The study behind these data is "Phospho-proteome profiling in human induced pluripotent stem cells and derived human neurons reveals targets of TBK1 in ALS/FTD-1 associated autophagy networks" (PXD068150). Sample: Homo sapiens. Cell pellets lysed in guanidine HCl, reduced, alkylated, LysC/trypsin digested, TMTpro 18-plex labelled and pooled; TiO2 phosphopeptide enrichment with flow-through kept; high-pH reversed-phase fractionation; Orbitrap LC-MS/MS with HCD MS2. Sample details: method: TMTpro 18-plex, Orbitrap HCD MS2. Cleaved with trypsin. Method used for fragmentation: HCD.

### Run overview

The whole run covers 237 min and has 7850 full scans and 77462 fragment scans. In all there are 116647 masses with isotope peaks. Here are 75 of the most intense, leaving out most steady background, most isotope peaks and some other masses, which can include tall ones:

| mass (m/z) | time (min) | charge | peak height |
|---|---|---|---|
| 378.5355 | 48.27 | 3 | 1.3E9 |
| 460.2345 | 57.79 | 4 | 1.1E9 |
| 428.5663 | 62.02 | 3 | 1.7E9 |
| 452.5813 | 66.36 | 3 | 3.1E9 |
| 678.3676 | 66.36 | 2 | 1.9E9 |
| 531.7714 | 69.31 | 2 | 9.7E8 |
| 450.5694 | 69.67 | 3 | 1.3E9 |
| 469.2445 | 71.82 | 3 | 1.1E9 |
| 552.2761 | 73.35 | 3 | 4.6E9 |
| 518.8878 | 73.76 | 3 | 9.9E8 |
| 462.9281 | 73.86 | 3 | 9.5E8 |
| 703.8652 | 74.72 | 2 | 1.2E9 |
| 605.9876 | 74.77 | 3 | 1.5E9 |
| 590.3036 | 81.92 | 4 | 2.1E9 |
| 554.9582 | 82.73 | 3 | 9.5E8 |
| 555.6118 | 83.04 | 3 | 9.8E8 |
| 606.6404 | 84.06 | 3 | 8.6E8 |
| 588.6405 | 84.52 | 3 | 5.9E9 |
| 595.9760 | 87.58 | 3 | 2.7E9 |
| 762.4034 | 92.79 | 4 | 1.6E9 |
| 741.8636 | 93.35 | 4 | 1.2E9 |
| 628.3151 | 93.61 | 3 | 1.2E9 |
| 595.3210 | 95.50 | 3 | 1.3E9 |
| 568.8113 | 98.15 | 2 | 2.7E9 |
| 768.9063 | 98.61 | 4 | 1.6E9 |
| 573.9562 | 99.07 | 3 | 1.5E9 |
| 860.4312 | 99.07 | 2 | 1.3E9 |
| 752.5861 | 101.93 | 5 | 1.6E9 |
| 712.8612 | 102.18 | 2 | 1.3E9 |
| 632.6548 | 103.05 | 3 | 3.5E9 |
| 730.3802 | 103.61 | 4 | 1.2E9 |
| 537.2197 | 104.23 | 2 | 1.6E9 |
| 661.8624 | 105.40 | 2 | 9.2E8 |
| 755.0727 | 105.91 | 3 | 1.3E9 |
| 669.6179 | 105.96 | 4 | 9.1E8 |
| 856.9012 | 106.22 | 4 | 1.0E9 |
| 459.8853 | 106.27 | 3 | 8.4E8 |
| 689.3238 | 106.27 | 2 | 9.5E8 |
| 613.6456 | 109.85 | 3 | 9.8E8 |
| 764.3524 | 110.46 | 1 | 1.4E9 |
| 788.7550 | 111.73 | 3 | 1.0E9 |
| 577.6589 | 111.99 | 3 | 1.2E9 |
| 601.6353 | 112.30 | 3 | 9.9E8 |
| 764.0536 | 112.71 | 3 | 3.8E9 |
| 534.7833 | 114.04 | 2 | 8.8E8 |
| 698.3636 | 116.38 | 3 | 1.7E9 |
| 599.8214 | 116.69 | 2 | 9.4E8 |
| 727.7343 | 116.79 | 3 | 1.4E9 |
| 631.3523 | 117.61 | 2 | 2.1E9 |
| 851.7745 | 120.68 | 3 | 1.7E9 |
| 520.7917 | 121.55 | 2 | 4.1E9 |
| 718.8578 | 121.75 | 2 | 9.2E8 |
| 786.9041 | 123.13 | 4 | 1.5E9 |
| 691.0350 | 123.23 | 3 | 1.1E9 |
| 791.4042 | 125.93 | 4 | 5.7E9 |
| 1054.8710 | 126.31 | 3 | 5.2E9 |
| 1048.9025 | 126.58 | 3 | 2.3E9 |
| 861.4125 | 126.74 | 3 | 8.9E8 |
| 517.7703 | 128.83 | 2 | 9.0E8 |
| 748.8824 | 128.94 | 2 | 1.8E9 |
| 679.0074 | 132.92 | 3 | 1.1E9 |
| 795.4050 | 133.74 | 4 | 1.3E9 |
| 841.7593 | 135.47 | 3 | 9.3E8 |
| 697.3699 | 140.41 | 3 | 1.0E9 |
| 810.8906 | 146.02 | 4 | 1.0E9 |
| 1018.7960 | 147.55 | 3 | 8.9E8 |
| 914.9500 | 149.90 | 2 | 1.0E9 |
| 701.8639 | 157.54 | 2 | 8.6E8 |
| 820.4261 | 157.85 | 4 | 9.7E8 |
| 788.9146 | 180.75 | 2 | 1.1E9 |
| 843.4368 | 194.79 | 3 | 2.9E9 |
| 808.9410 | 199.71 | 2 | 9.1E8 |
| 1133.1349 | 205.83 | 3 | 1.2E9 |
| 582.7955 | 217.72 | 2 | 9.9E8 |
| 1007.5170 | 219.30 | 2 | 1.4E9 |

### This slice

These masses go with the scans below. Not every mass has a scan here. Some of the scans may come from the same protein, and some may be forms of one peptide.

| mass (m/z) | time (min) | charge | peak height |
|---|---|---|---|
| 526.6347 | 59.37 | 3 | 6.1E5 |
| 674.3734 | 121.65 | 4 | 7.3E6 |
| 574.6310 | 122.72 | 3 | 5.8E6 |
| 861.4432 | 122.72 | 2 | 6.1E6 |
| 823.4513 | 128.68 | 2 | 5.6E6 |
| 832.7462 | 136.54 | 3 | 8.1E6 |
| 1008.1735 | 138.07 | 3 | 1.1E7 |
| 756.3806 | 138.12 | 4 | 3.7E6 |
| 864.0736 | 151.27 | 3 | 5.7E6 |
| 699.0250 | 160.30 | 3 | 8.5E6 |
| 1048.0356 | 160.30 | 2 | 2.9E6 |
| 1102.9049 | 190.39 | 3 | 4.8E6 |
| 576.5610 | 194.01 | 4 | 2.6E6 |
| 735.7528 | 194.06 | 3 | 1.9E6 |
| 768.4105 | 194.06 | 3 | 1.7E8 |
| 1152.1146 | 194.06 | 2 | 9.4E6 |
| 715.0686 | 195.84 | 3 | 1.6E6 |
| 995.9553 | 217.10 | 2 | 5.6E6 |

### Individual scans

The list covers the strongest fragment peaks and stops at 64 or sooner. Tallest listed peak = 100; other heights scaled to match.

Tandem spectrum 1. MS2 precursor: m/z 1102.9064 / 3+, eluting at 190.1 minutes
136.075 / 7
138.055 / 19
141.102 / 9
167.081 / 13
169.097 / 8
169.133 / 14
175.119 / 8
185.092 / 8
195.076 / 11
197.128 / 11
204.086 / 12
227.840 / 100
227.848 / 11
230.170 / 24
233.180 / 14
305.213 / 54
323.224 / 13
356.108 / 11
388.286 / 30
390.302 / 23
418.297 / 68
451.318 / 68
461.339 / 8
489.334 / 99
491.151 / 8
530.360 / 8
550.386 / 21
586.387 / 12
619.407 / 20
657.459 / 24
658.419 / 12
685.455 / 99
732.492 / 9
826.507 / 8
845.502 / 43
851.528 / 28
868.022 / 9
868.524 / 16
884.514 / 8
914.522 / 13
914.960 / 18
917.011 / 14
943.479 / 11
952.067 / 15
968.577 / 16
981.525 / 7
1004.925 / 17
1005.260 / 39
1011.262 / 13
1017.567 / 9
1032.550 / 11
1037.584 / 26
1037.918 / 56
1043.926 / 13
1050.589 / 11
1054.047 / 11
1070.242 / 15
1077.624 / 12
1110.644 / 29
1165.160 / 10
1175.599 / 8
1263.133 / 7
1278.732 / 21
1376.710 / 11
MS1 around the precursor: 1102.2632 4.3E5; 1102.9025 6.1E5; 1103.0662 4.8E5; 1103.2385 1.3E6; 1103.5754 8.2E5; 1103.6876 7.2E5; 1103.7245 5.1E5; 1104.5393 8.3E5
Peptide candidates:
- [TMTpro]-LAPVPS[Phospho]PEPQK[TMTpro]PAPVS[Phospho]PES[Phospho]VK[TMTpro] | confident, 98%
Peaks accounted for: 451.32 [y1] | 550.39 [y2] | 943.48 [y5] | 418.30 [b1] | 489.33 [b2] | 586.39 [b3] | 685.46 [b4] | 1175.60 [b8] | 917.01 [b11²⁺] | 619.41 [y3-H3PO4] | 845.50 [y5-H3PO4] | 1376.71 [y10-H3PO4] | 1017.57 [y13-H3PO4²⁺] | 851.53 [b6-H3PO4] | 1077.62 [b8-H3PO4] | 868.02 [b11-H3PO4²⁺] | 952.07 [b13-H3PO4²⁺] | 390.30 [a1] | 461.34 [a2] | 657.46 [a4] | 1070.24 [prec-H3PO4³⁺] | 141.10 [internal-AP-CO] | 169.10 [internal-AP] | 169.13 [internal-PV-CO] | 197.13 [internal-PV] | 491.15 [internal-PS[Phospho]PE] | 530.36 [internal-K[TMTpro]P] | 658.42 [internal-PQK[TMTpro]] | 826.51 [internal-PQK[TMTpro]PA] | 884.51 [internal-PEPQK[TMTpro]] | 305.21 [whole tag] | 868.52 [b11-H3PO4²⁺ M+1]

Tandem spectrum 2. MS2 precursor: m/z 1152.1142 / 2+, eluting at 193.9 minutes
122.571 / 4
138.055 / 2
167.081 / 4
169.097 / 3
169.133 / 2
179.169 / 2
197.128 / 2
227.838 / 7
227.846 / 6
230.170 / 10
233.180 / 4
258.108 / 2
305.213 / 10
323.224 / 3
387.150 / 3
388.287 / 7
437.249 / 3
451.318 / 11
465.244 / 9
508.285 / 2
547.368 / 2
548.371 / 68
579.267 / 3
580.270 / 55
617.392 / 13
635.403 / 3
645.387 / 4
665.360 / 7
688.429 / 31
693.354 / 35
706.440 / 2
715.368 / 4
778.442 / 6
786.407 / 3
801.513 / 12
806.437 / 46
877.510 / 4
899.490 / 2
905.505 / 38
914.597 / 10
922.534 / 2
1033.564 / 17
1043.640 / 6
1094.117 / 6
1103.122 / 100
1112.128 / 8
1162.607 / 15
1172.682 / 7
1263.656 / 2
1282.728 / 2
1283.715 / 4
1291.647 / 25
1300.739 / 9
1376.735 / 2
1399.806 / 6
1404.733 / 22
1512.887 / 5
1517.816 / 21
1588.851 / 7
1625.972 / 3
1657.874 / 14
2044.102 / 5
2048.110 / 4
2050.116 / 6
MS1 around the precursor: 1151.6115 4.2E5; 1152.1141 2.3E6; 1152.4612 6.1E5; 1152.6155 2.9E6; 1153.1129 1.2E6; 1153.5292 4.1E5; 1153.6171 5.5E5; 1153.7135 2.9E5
Peptide candidates:
- [TMTpro]-C[Carbamidomethyl]DILVQEELLAS[Phospho]PK[TMTpro] | confident, 99%
Peaks accounted for: 451.32 [y1] | 548.37 [y2] | 715.37 [y3] | 786.41 [y4] | 899.49 [y5] | 465.24 [b1] | 580.27 [b2] | 693.35 [b3] | 806.44 [b4] | 905.51 [b5] | 1033.56 [b6] | 1162.61 [b7] | 1291.65 [b8] | 1404.73 [b9] | 1517.82 [b10] | 1588.85 [b11] | 617.39 [y3-H3PO4] | 688.43 [y4-H3PO4] | 801.51 [y5-H3PO4] | 914.60 [y6-H3PO4] | 1043.64 [y7-H3PO4] | 1172.68 [y8-H3PO4] | 1300.74 [y9-H3PO4] | 1399.81 [y10-H3PO4] | 1512.89 [y11-H3PO4] | 1625.97 [y12-H3PO4] | 1657.87 [b12-H3PO4] | 437.25 [a1] | 665.36 [a3] | 778.44 [a4] | 877.51 [a5] | 1263.66 [a8] | 1376.74 [a9] | 1103.12 [prec-H3PO4²⁺] | 258.11 [internal-QE] | 387.15 [internal-QEE] | 305.21 [whole tag]

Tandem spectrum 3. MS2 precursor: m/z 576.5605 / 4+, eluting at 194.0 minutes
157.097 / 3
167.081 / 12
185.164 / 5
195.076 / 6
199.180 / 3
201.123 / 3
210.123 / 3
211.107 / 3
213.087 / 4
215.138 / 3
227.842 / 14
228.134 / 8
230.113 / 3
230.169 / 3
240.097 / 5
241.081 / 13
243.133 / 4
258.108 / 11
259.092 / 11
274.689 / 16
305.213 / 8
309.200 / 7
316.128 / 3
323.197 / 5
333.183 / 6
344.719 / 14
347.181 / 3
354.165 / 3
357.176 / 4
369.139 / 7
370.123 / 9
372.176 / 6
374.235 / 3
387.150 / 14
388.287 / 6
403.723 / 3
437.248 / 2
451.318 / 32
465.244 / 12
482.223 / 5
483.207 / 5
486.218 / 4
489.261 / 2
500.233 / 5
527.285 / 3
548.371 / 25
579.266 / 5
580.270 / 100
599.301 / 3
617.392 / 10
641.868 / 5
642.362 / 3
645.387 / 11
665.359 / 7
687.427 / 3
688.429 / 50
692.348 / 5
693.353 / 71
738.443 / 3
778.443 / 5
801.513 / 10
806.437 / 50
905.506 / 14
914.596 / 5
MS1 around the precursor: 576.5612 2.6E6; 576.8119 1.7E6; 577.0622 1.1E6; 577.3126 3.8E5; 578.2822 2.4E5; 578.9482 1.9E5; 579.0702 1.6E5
Same neutral mass as scan 2, in a different charge state and at about the same time. The peaks in common include that scan's b1, b2, b3, b4, b5, y1 and y2.
Peptide candidates:
- [TMTpro]-C[Carbamidomethyl]DILVQEELLAS[Phospho]PK[TMTpro] | confident, 99%
Peaks accounted for: 451.32 [y1] | 548.37 [y2] | 274.69 [y2²⁺] | 465.24 [b1] | 580.27 [b2] | 693.35 [b3] | 806.44 [b4] | 905.51 [b5] | 617.39 [y3-H3PO4] | 309.20 [y3-H3PO4²⁺] | 688.43 [y4-H3PO4] | 344.72 [y4-H3PO4²⁺] | 801.51 [y5-H3PO4] | 914.60 [y6-H3PO4] | 437.25 [a1] | 665.36 [a3] | 778.44 [a4] | 215.14 [internal-EL-CO] | 228.13 [internal-VQ] | 230.11 [internal-QE-CO] | 240.10 [internal-QE-H2O] | 241.08 [internal-EE-H2O] | 243.13 [internal-EL] | 258.11 [internal-QE] | 259.09 [internal-EE] | 354.17 [internal-EEL-H2O] | 357.18 [internal-VQE] | 369.14 [internal-QEE-H2O] | 372.18 [internal-EEL] | 387.15 [internal-QEE] | 486.22 [internal-VQEE] | 500.23 [internal-QEEL] | 305.21 [whole tag]

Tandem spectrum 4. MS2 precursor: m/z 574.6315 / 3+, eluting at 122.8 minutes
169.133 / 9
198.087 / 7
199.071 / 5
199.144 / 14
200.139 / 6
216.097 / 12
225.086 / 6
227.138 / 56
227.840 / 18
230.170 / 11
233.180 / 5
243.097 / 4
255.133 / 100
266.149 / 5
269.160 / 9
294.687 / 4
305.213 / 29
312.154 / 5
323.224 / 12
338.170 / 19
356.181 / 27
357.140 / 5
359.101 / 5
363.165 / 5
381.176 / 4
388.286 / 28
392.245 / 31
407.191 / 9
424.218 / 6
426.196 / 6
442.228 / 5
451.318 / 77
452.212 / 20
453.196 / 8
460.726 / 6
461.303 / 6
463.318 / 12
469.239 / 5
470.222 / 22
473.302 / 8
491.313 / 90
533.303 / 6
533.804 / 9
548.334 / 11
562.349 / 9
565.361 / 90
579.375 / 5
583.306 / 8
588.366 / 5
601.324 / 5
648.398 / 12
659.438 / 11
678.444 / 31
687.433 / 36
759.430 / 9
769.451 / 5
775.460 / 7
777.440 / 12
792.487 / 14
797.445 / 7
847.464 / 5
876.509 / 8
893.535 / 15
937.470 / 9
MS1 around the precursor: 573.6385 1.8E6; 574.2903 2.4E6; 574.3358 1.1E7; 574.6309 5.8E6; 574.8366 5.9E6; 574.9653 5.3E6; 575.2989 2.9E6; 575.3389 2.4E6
Peptide candidates:
- [TMTpro]-SVPVC[Carbamidomethyl]ES[Phospho]QK[TMTpro] | confident, 99%
Peaks accounted for: 451.32 [y1] | 579.38 [y2] | 392.25 [b1] | 491.31 [b2] | 588.37 [b3] | 687.43 [b4] | 847.46 [b5] | 562.35 [y2-NH3] | 648.40 [y3-H3PO4] | 777.44 [y4-H3PO4] | 937.47 [y5-H3PO4] | 469.24 [y5-H3PO4²⁺] | 473.30 [b2-H2O] | 463.32 [a2] | 659.44 [a4] | 305.21 [whole tag]

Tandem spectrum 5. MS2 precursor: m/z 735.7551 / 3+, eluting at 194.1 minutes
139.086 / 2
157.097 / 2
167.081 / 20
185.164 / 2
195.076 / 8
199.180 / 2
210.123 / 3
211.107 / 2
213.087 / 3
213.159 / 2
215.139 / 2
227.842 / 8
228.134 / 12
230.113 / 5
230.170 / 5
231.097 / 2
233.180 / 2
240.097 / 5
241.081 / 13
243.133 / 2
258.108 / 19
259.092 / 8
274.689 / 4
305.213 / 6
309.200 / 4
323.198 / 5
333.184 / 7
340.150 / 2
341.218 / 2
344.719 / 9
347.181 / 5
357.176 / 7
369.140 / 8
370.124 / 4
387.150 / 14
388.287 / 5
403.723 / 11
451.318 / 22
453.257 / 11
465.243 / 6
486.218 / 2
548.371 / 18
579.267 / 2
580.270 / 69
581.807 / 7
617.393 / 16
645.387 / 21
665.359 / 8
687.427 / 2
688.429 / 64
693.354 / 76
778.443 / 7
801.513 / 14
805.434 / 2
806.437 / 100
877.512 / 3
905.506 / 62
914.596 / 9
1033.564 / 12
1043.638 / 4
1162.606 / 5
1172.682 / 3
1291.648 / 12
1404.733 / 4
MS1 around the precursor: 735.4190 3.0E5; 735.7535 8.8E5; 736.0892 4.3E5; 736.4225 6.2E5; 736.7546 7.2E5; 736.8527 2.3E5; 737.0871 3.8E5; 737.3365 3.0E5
Relative to scan 3, this peptide measures about 97.97 Da lighter. Recurring here: scan 3's b1, b2, b3, b4, b5, y1, y2 and y2²⁺.
Peptide candidates:
- [TMTpro]-C[Carbamidomethyl]DILVQEELLAS[Dehydrated]PK[TMTpro] | fairly confident, 90%
Peaks accounted for: 451.32 [y1] | 548.37 [y2] | 274.69 [y2²⁺] | 617.39 [y3] | 309.20 [y3²⁺] | 688.43 [y4] | 344.72 [y4²⁺] | 801.51 [y5] | 914.60 [y6] | 1043.64 [y7] | 1172.68 [y8] | 465.24 [b1] | 580.27 [b2] | 693.35 [b3] | 806.44 [b4] | 905.51 [b5] | 1033.56 [b6] | 1162.61 [b7] | 1291.65 [b8] | 1404.73 [b9] | 665.36 [a3] | 778.44 [a4] | 877.51 [a5] | 139.09 [internal-S[Dehydrated]P-CO] | 167.08 [internal-S[Dehydrated]P] | 185.16 [internal-LV-CO] | 213.16 [internal-LV] | 215.14 [internal-EL-CO] | 228.13 [internal-VQ] | 230.11 [internal-QE-CO] | 231.10 [internal-EE-CO] | 240.10 [internal-QE-H2O] | 241.08 [internal-EE-H2O] | 243.13 [internal-EL] | 258.11 [internal-QE] | 259.09 [internal-EE] | 341.22 [internal-LVQ] | 357.18 [internal-VQE] | 369.14 [internal-QEE-H2O] | 387.15 [internal-QEE] | 486.22 [internal-VQEE] | 305.21 [whole tag]

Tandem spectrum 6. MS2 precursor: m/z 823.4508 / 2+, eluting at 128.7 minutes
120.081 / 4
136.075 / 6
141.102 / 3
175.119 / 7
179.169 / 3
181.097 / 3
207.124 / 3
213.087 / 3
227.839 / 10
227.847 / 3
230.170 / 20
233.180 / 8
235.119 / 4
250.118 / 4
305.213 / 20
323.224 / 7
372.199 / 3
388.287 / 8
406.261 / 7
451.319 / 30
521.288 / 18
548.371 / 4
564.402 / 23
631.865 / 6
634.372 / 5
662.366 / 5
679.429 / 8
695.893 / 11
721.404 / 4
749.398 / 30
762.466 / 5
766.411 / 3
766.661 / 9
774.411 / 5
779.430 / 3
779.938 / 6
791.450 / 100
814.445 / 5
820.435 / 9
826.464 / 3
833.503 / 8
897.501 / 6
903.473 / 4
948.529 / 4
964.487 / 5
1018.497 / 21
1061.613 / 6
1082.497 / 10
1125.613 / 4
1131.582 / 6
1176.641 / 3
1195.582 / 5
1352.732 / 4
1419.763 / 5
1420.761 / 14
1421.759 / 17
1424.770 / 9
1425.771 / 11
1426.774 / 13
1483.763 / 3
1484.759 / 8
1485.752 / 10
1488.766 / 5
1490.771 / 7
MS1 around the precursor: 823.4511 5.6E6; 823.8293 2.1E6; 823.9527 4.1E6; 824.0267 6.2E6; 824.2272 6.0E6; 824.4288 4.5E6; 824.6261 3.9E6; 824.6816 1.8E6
Peptide candidates:
- [TMTpro]-TDLDAM[Oxidation]DIK[TMTpro] | confident, 99%
Peaks accounted for: 451.32 [y1] | 564.40 [y2] | 679.43 [y3] | 826.46 [y4] | 897.50 [y5] | 1125.61 [y7] | 406.26 [b1] | 521.29 [b2] | 634.37 [b3] | 749.40 [b4] | 820.44 [b5] | 1082.50 [b7] | 1195.58 [b8] | 762.47 [y4-CH4SO] | 833.50 [y5-CH4SO] | 948.53 [y6-CH4SO] | 1061.61 [y7-CH4SO] | 1176.64 [y8-CH4SO] | 903.47 [b6-CH4SO] | 1018.50 [b7-CH4SO] | 1131.58 [b8-CH4SO] | 721.40 [a4] | 791.45 [prec-CH4SO²⁺] | 814.45 [prec-H2O²⁺] | 305.21 [whole tag]

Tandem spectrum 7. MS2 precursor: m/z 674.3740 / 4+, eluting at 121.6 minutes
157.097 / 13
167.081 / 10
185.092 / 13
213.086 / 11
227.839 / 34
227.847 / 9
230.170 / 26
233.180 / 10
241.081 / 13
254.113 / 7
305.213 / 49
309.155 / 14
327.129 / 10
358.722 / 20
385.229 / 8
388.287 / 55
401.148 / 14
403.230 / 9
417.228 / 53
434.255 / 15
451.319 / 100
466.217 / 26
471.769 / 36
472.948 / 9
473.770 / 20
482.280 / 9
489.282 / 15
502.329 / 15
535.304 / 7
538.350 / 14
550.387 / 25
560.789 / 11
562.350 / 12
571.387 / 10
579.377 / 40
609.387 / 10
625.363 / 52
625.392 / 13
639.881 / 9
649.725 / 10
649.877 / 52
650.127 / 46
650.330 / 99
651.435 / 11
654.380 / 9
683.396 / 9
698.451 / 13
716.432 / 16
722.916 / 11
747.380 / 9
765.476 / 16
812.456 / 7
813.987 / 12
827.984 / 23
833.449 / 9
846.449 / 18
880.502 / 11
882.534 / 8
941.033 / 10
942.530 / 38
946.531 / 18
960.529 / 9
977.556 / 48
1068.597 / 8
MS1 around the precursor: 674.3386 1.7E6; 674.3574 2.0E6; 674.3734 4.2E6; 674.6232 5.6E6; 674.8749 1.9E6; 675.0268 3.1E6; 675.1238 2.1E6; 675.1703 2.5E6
Peptide candidates:
- [TMTpro]-ETDPVK[TMTpro]S[Phospho]PPLPEHQK[TMTpro] | confident, 99%
Peaks accounted for: 451.32 [y1] | 579.38 [y2] | 716.43 [y3] | 358.72 [y3²⁺] | 942.53 [y5] | 471.77 [y5²⁺] | 625.36 [y8²⁺] | 434.26 [b1] | 535.30 [b2] | 650.33 [b3] | 747.38 [b4] | 846.45 [b5] | 639.88 [b6²⁺] | 562.35 [y2-NH3] | 722.92 [b8-H3PO4²⁺] | 827.98 [b10-H3PO4²⁺] | 941.03 [b12-H3PO4²⁺] | 649.88 [prec-H3PO4⁴⁺] | 185.09 [internal-DP-CO] | 213.09 [internal-DP] | 305.21 [whole tag] | 650.13 [prec-H3PO4⁴⁺ M+1]

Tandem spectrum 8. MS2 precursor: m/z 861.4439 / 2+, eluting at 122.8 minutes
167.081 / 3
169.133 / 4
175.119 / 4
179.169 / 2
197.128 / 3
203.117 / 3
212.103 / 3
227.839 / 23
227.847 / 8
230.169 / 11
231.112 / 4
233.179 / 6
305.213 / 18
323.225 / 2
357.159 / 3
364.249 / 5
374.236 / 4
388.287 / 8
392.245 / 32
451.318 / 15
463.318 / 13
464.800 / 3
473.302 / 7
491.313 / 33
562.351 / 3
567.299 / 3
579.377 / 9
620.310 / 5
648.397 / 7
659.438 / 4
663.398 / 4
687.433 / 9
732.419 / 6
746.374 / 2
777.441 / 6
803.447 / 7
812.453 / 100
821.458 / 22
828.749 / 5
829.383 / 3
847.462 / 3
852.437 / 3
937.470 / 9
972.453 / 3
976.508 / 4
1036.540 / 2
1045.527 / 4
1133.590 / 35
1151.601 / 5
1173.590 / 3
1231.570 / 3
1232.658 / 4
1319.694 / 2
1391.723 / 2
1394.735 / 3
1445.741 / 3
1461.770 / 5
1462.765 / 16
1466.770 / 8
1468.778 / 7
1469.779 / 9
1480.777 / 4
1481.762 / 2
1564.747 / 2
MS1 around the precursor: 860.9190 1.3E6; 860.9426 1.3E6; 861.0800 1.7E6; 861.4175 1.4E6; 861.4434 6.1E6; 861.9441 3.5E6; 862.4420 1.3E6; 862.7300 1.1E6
The same neutral mass as scan 4, in a different charge state and at about the same time. Recurring here: scan 4's b1, b2, b4, b5, y1 and y2.
Peptide candidates:
- [TMTpro]-SVPVC[Carbamidomethyl]ES[Phospho]QK[TMTpro] | confident, 99%
Peaks accounted for: 451.32 [y1] | 579.38 [y2] | 746.37 [y3] | 1231.57 [y7] | 392.25 [b1] | 491.31 [b2] | 687.43 [b4] | 847.46 [b5] | 976.51 [b6] | 562.35 [y2-NH3] | 648.40 [y3-H3PO4] | 777.44 [y4-H3PO4] | 937.47 [y5-H3PO4] | 1036.54 [y6-H3PO4] | 1133.59 [y7-H3PO4] | 567.30 [y7-H3PO4²⁺] | 1232.66 [y8-H3PO4] | 473.30 [b2-H2O] | 1045.53 [b7-H3PO4] | 1173.59 [b8-H3PO4] | 364.25 [a1] | 463.32 [a2] | 659.44 [a4] | 812.45 [prec-H3PO4²⁺] | 852.44 [prec-H2O²⁺] | 169.13 [internal-VP-CO] | 197.13 [internal-VP] | 357.16 [internal-PVC[Carbamidomethyl]] | 305.21 [whole tag]

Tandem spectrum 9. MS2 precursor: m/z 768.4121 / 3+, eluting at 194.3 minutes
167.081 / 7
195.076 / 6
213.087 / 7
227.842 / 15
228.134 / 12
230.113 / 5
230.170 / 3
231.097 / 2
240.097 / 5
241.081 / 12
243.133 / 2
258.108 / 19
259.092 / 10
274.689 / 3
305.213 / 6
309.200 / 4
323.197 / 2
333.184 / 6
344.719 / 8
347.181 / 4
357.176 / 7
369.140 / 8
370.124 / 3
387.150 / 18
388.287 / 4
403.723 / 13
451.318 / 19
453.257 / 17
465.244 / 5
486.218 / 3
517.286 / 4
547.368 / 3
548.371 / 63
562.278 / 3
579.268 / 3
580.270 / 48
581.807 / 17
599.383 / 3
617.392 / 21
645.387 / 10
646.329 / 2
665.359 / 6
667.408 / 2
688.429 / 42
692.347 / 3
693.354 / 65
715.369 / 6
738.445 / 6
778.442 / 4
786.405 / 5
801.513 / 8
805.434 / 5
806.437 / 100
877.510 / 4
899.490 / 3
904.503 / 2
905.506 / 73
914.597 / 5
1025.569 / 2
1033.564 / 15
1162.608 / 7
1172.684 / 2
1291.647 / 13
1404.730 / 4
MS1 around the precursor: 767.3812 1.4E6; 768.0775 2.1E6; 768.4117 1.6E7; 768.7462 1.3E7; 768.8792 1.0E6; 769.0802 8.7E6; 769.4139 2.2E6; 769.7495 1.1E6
The same neutral mass as scan 2, at another charge and at about the same time. Recurring here: that scan's b7, b8, b9, y1, y2, y3, y4 and y5.
Peptide candidates:
- [TMTpro]-C[Carbamidomethyl]DILVQEELLAS[Phospho]PK[TMTpro] | confident, 99%
Peaks accounted for: 451.32 [y1] | 548.37 [y2] | 274.69 [y2²⁺] | 715.37 [y3] | 786.41 [y4] | 899.49 [y5] | 465.24 [b1] | 580.27 [b2] | 693.35 [b3] | 806.44 [b4] | 905.51 [b5] | 1033.56 [b6] | 1162.61 [b7] | 1291.65 [b8] | 1404.73 [b9] | 617.39 [y3-H3PO4] | 309.20 [y3-H3PO4²⁺] | 688.43 [y4-H3PO4] | 344.72 [y4-H3PO4²⁺] | 801.51 [y5-H3PO4] | 914.60 [y6-H3PO4] | 1172.68 [y8-H3PO4] | 665.36 [a3] | 778.44 [a4] | 877.51 [a5] | 228.13 [internal-VQ] | 230.11 [internal-QE-CO] | 231.10 [internal-EE-CO] | 240.10 [internal-QE-H2O] | 241.08 [internal-EE-H2O] | 243.13 [internal-EL] | 258.11 [internal-QE] | 259.09 [internal-EE] | 357.18 [internal-VQE] | 369.14 [internal-QEE-H2O] | 387.15 [internal-QEE] | 486.22 [internal-VQEE] | 305.21 [whole tag]

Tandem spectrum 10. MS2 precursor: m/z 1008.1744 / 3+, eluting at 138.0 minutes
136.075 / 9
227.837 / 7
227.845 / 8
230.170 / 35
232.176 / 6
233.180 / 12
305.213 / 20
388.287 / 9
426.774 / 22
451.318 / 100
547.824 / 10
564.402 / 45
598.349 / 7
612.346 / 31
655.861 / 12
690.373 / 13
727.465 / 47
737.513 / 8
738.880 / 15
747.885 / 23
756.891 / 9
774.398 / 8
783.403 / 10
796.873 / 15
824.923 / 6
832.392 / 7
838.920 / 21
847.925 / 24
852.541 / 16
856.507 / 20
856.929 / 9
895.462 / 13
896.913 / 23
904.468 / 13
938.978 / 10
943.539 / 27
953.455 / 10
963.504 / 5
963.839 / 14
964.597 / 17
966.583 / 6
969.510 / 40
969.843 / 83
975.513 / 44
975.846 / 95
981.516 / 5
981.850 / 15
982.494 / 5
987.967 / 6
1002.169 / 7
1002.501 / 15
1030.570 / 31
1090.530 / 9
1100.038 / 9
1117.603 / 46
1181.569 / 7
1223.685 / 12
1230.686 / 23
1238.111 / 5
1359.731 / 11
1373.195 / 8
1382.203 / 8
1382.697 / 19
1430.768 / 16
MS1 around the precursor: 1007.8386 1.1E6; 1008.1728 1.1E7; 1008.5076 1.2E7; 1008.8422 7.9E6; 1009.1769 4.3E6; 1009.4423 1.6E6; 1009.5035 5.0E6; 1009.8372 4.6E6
Peptide candidates:
- [TMTpro]-K[TMTpro]DNQESS[Phospho]DAELSSSEYIK[TMTpro] | fairly confident, 90%
- [TMTpro]-K[TMTpro]DNQES[Phospho]SDAELSSSEYIK[TMTpro] | doubtful, 5%
Peaks accounted for, assuming the first: 451.32 [y1] | 564.40 [y2] | 727.47 [y3] | 856.51 [y4] | 943.54 [y5] | 1030.57 [y6] | 1117.60 [y7] | 1230.69 [y8] | 1359.73 [y9] | 1430.77 [y10] | 737.51 [b1] | 852.54 [b2] | 426.77 [b2²⁺] | 966.58 [b3] | 547.82 [b4²⁺] | 1223.69 [b5] | 612.35 [b5²⁺] | 655.86 [b6²⁺] | 796.87 [b8²⁺] | 832.39 [b9²⁺] | 896.91 [b10²⁺] | 953.46 [b11²⁺] | 690.37 [b7-H3PO4²⁺] | 747.89 [b8-H3PO4²⁺] | 783.40 [b9-H3PO4²⁺] | 847.93 [b10-H3PO4²⁺] | 904.47 [b11-H3PO4²⁺] | 987.97 [b12-H2O²⁺] | 975.51 [prec-H3PO4³⁺] | 1002.17 [prec-H2O³⁺] | 1002.50 [prec-NH3³⁺] | 136.08 [Imm-Y] | 305.21 [whole tag] | 975.85 [prec-H3PO4³⁺ M+1]

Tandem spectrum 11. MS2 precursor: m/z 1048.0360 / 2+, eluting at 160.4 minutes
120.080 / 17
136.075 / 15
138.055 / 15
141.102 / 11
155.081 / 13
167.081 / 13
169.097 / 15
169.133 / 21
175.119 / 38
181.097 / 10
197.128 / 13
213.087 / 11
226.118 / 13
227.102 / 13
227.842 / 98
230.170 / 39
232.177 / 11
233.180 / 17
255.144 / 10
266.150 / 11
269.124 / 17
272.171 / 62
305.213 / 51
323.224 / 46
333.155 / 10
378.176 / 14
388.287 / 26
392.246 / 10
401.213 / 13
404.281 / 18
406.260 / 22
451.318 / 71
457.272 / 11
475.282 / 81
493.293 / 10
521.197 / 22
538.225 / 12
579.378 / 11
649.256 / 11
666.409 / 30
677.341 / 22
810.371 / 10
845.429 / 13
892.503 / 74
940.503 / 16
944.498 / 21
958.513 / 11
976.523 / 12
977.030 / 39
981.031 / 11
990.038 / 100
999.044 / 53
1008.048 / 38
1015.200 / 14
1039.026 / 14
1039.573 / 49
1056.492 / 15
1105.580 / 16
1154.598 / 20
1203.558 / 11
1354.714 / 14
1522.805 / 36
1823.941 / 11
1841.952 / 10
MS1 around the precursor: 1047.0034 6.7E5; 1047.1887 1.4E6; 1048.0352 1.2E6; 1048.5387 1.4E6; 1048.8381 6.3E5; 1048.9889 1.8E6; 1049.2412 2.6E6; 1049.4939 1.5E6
Peptide candidates:
- [TMTpro]-TS[Phospho]PASLDFPESQK[TMTpro] | confident, 99%
Peaks accounted for: 451.32 [y1] | 579.38 [y2] | 666.41 [y3] | 892.50 [y5] | 1039.57 [y6] | 1154.60 [y7] | 1354.71 [y9] | 1522.81 [y11] | 406.26 [b1] | 1056.49 [b7] | 1203.56 [b8] | 475.28 [b2-H3PO4] | 810.37 [b5-H2O] | 958.51 [b7-H3PO4] | 1105.58 [b8-H3PO4] | 999.04 [prec-H3PO4²⁺] | 1039.03 [prec-H2O²⁺] | 120.08 [Imm-F] | 305.21 [whole tag]

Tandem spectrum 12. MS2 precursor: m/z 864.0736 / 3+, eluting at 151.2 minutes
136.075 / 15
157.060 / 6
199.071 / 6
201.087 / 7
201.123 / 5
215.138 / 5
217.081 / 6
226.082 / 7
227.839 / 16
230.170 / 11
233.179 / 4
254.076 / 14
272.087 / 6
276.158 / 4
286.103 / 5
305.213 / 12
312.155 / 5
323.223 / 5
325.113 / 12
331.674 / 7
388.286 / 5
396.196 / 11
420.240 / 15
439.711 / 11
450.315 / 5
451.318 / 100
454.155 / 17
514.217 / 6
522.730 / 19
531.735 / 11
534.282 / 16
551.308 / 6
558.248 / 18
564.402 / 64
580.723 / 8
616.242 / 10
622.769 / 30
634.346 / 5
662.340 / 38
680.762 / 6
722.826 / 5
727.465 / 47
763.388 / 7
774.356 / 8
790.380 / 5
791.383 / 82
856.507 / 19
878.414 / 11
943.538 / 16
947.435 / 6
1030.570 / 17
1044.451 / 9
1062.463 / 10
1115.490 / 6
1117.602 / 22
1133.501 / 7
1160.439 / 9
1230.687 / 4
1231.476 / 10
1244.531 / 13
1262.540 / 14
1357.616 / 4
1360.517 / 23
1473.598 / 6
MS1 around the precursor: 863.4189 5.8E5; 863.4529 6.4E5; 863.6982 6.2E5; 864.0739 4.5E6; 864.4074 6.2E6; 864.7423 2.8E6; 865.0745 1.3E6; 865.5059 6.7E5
Compared with scan 10, this peptide measures about 432.30 Da lighter. Recurring here: scan 10's y1, y2, y3, y4, y5, y6, y7 and y8. Shifted by that mass: scan 10's b2 to 420.24 (b1 here), b3 to 534.28 (b2 here), b5 to 791.38 (b4 here).
Peptide candidates:
- [TMTpro]-DNQESS[Phospho]DAELSSSEYIK[TMTpro] | confident, 98%
Peaks accounted for: 451.32 [y1] | 564.40 [y2] | 727.47 [y3] | 856.51 [y4] | 943.54 [y5] | 1030.57 [y6] | 1117.60 [y7] | 1230.69 [y8] | 420.24 [b1] | 534.28 [b2] | 662.34 [b3] | 791.38 [b4] | 878.41 [b5] | 1160.44 [b7] | 1231.48 [b8] | 1360.52 [b9] | 1473.60 [b10] | 774.36 [b4-NH3] | 947.44 [b6-H3PO4] | 1062.46 [b7-H3PO4] | 1133.50 [b8-H3PO4] | 1262.54 [b9-H3PO4] | 634.35 [a3] | 763.39 [a4] | 199.07 [internal-ES-H2O] | 201.09 [internal-AE] | 201.12 [internal-LS] | 217.08 [internal-ES] | 136.08 [Imm-Y] | 305.21 [whole tag]

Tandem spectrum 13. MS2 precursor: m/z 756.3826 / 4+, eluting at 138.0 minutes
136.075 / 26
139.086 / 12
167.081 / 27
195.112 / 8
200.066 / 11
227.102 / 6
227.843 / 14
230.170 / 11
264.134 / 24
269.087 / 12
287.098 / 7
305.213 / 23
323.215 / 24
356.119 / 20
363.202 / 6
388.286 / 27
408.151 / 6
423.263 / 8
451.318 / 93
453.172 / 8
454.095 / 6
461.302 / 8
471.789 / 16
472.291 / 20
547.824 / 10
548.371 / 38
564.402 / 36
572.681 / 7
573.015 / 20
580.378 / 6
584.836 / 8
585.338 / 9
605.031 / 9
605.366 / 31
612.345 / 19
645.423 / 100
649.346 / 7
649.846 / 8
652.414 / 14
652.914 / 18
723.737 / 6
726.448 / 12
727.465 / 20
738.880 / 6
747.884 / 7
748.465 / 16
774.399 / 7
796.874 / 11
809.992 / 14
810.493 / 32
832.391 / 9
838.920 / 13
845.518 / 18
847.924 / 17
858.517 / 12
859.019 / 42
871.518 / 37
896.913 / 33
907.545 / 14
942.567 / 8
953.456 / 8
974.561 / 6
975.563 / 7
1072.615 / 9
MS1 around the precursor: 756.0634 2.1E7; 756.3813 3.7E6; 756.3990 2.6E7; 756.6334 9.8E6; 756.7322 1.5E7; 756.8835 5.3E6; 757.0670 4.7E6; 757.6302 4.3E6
Same neutral mass as scan 10, in a different charge state and at about the same time. A modification may sit on another residue here, which would move the fragments between the two sites. The peaks in common include that scan's b5²⁺, b8²⁺, b9²⁺, b10²⁺, b11²⁺, y1, y2 and y3.
Peptide candidates:
- [TMTpro]-K[TMTpro]DNQES[Phospho]SDAELSSSEYIK[TMTpro] | tentative, 55%
- [TMTpro]-K[TMTpro]DNQESS[Phospho]DAELSSSEYIK[TMTpro] | tentative, 40%
Peaks accounted for, assuming the first: 451.32 [y1] | 564.40 [y2] | 727.47 [y3] | 547.82 [b4²⁺] | 612.35 [b5²⁺] | 796.87 [b8²⁺] | 832.39 [b9²⁺] | 896.91 [b10²⁺] | 953.46 [b11²⁺] | 747.88 [b8-H3PO4²⁺] | 847.92 [b10-H3PO4²⁺] | 136.08 [Imm-Y] | 305.21 [whole tag]

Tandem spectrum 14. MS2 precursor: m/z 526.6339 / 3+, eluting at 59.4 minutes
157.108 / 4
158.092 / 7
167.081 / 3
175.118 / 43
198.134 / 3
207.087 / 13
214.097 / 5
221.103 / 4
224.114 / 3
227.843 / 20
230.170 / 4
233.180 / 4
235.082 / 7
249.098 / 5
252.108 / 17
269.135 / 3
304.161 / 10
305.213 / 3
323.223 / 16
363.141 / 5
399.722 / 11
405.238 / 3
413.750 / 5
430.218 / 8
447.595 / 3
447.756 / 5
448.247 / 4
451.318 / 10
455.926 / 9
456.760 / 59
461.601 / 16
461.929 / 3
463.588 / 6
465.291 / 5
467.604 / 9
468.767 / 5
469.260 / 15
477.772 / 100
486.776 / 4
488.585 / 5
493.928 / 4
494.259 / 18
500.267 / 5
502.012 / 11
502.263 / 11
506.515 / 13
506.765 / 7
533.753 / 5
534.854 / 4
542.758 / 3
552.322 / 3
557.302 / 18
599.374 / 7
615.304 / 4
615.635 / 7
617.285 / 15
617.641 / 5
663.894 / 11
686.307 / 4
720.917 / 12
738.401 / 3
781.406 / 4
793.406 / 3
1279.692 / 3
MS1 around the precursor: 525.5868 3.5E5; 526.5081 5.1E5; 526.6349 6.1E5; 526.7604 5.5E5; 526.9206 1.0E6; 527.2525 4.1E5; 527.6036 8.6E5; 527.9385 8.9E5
Peptide candidates:
- HNEEANK[TMTpro]K[TMTpro] | fairly confident, 90%
Peaks accounted for: 451.32 [y1] | 534.85 [y4²⁺] | 599.37 [y5²⁺] | 663.89 [y6²⁺] | 720.92 [y7²⁺] | 252.11 [b2] | 235.08 [b2-NH3] | 363.14 [b3-H2O] | 224.11 [a2] | 305.21 [whole tag]

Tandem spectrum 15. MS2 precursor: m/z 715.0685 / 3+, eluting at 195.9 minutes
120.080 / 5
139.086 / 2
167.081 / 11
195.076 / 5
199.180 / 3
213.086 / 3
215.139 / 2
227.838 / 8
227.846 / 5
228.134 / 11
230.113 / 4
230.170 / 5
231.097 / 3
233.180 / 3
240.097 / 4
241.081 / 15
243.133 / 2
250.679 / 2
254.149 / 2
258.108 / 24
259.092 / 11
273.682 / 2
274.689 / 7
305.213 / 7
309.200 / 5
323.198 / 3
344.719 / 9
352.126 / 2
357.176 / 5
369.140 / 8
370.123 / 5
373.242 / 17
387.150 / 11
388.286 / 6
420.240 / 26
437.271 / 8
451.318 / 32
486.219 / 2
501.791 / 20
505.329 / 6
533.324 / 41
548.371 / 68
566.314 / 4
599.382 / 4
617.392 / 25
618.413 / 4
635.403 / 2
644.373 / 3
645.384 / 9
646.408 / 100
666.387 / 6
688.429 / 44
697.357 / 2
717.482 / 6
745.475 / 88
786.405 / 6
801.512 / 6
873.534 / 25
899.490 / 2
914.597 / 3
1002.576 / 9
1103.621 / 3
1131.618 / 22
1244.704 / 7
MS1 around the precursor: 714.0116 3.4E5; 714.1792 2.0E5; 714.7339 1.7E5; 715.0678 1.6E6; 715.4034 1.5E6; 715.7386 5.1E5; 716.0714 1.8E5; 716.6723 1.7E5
Relative to scan 3, this peptide measures about 160.03 Da lighter. Recurring here: that scan's y1, y2 and y2²⁺. Shifted by that mass: scan 3's b2 to 420.24 (b1 here), b3 to 533.32 (b2 here), b4 to 646.41 (b3 here), b5 to 745.48 (b4 here).
Peptide candidates:
- [TMTpro]-DILVQEELLAS[Phospho]PK[TMTpro] | confident, 99%
Peaks accounted for: 451.32 [y1] | 548.37 [y2] | 274.69 [y2²⁺] | 786.41 [y4] | 899.49 [y5] | 420.24 [b1] | 533.32 [b2] | 646.41 [b3] | 745.48 [b4] | 873.53 [b5] | 1002.58 [b6] | 1131.62 [b7] | 1244.70 [b8] | 617.39 [y3-H3PO4] | 697.36 [y3-H2O] | 309.20 [y3-H3PO4²⁺] | 688.43 [y4-H3PO4] | 344.72 [y4-H3PO4²⁺] | 801.51 [y5-H3PO4] | 914.60 [y6-H3PO4] | 505.33 [a2] | 618.41 [a3] | 717.48 [a4] | 1103.62 [a7] | 215.14 [internal-EL-CO] | 228.13 [internal-VQ] | 230.11 [internal-QE-CO] | 231.10 [internal-EE-CO] | 240.10 [internal-QE-H2O] | 241.08 [internal-EE-H2O] | 243.13 [internal-EL] | 258.11 [internal-QE] | 259.09 [internal-EE] | 352.13 [internal-LAS[Phospho]] | 357.18 [internal-VQE] | 369.14 [internal-QEE-H2O] | 387.15 [internal-QEE] | 486.22 [internal-VQEE] | 305.21 [whole tag]

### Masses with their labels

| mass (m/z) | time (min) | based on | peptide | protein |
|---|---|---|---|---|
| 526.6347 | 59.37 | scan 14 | HNEEANK[TMTpro]K[TMTpro] | CHAMP1 |
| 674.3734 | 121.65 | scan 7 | [TMTpro]-ETDPVK[TMTpro]S[Phospho]PPLPEHQK[TMTpro] | CHAMP1 |
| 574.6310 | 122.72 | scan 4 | [TMTpro]-SVPVC[Carbamidomethyl]ES[Phospho]QK[TMTpro] | CHAMP1 |
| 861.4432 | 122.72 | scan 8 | [TMTpro]-SVPVC[Carbamidomethyl]ES[Phospho]QK[TMTpro] | CHAMP1 |
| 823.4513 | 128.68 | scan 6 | [TMTpro]-TDLDAM[Oxidation]DIK[TMTpro] | CHAMP1 |
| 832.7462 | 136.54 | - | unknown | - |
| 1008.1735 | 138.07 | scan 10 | [TMTpro]-K[TMTpro]DNQESS[Phospho]DAELSSSEYIK[TMTpro] (site uncertain) | CHAMP1 |
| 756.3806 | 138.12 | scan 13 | [TMTpro]-K[TMTpro]DNQES[Phospho]SDAELSSSEYIK[TMTpro] (site uncertain) | CHAMP1 |
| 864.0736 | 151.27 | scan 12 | [TMTpro]-DNQESS[Phospho]DAELSSSEYIK[TMTpro] | CHAMP1 |
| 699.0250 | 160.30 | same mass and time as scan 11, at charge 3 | [TMTpro]-TS[Phospho]PASLDFPESQK[TMTpro] | CHAMP1 |
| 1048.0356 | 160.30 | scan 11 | [TMTpro]-TS[Phospho]PASLDFPESQK[TMTpro] | CHAMP1 |
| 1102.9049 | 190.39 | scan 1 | [TMTpro]-LAPVPS[Phospho]PEPQK[TMTpro]PAPVS[Phospho]PES[Phospho]VK[TMTpro] | CHAMP1 |
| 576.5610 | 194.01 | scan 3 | [TMTpro]-C[Carbamidomethyl]DILVQEELLAS[Phospho]PK[TMTpro] | CHAMP1 |
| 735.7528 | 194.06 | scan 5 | [TMTpro]-C[Carbamidomethyl]DILVQEELLAS[Dehydrated]PK[TMTpro] | CHAMP1 |
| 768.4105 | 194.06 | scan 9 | [TMTpro]-C[Carbamidomethyl]DILVQEELLAS[Phospho]PK[TMTpro] | CHAMP1 |
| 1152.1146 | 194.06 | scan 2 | [TMTpro]-C[Carbamidomethyl]DILVQEELLAS[Phospho]PK[TMTpro] | CHAMP1 |
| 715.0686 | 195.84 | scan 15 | [TMTpro]-DILVQEELLAS[Phospho]PK[TMTpro] | CHAMP1 |
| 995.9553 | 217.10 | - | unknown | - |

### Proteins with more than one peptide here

- Scans 1, 2, 3, 4, 5, 6, 7, 8, 9, 10, 11, 12, 13, 14 and 15: 10 peptides of Chromosome alignment-maintaining phosphoprotein 1 (CHAMP1, Q96JM3). These scans cover residues 102-116, 190-219, 458-470, 592-605, 621-647 and 791-798 of its 812 residues.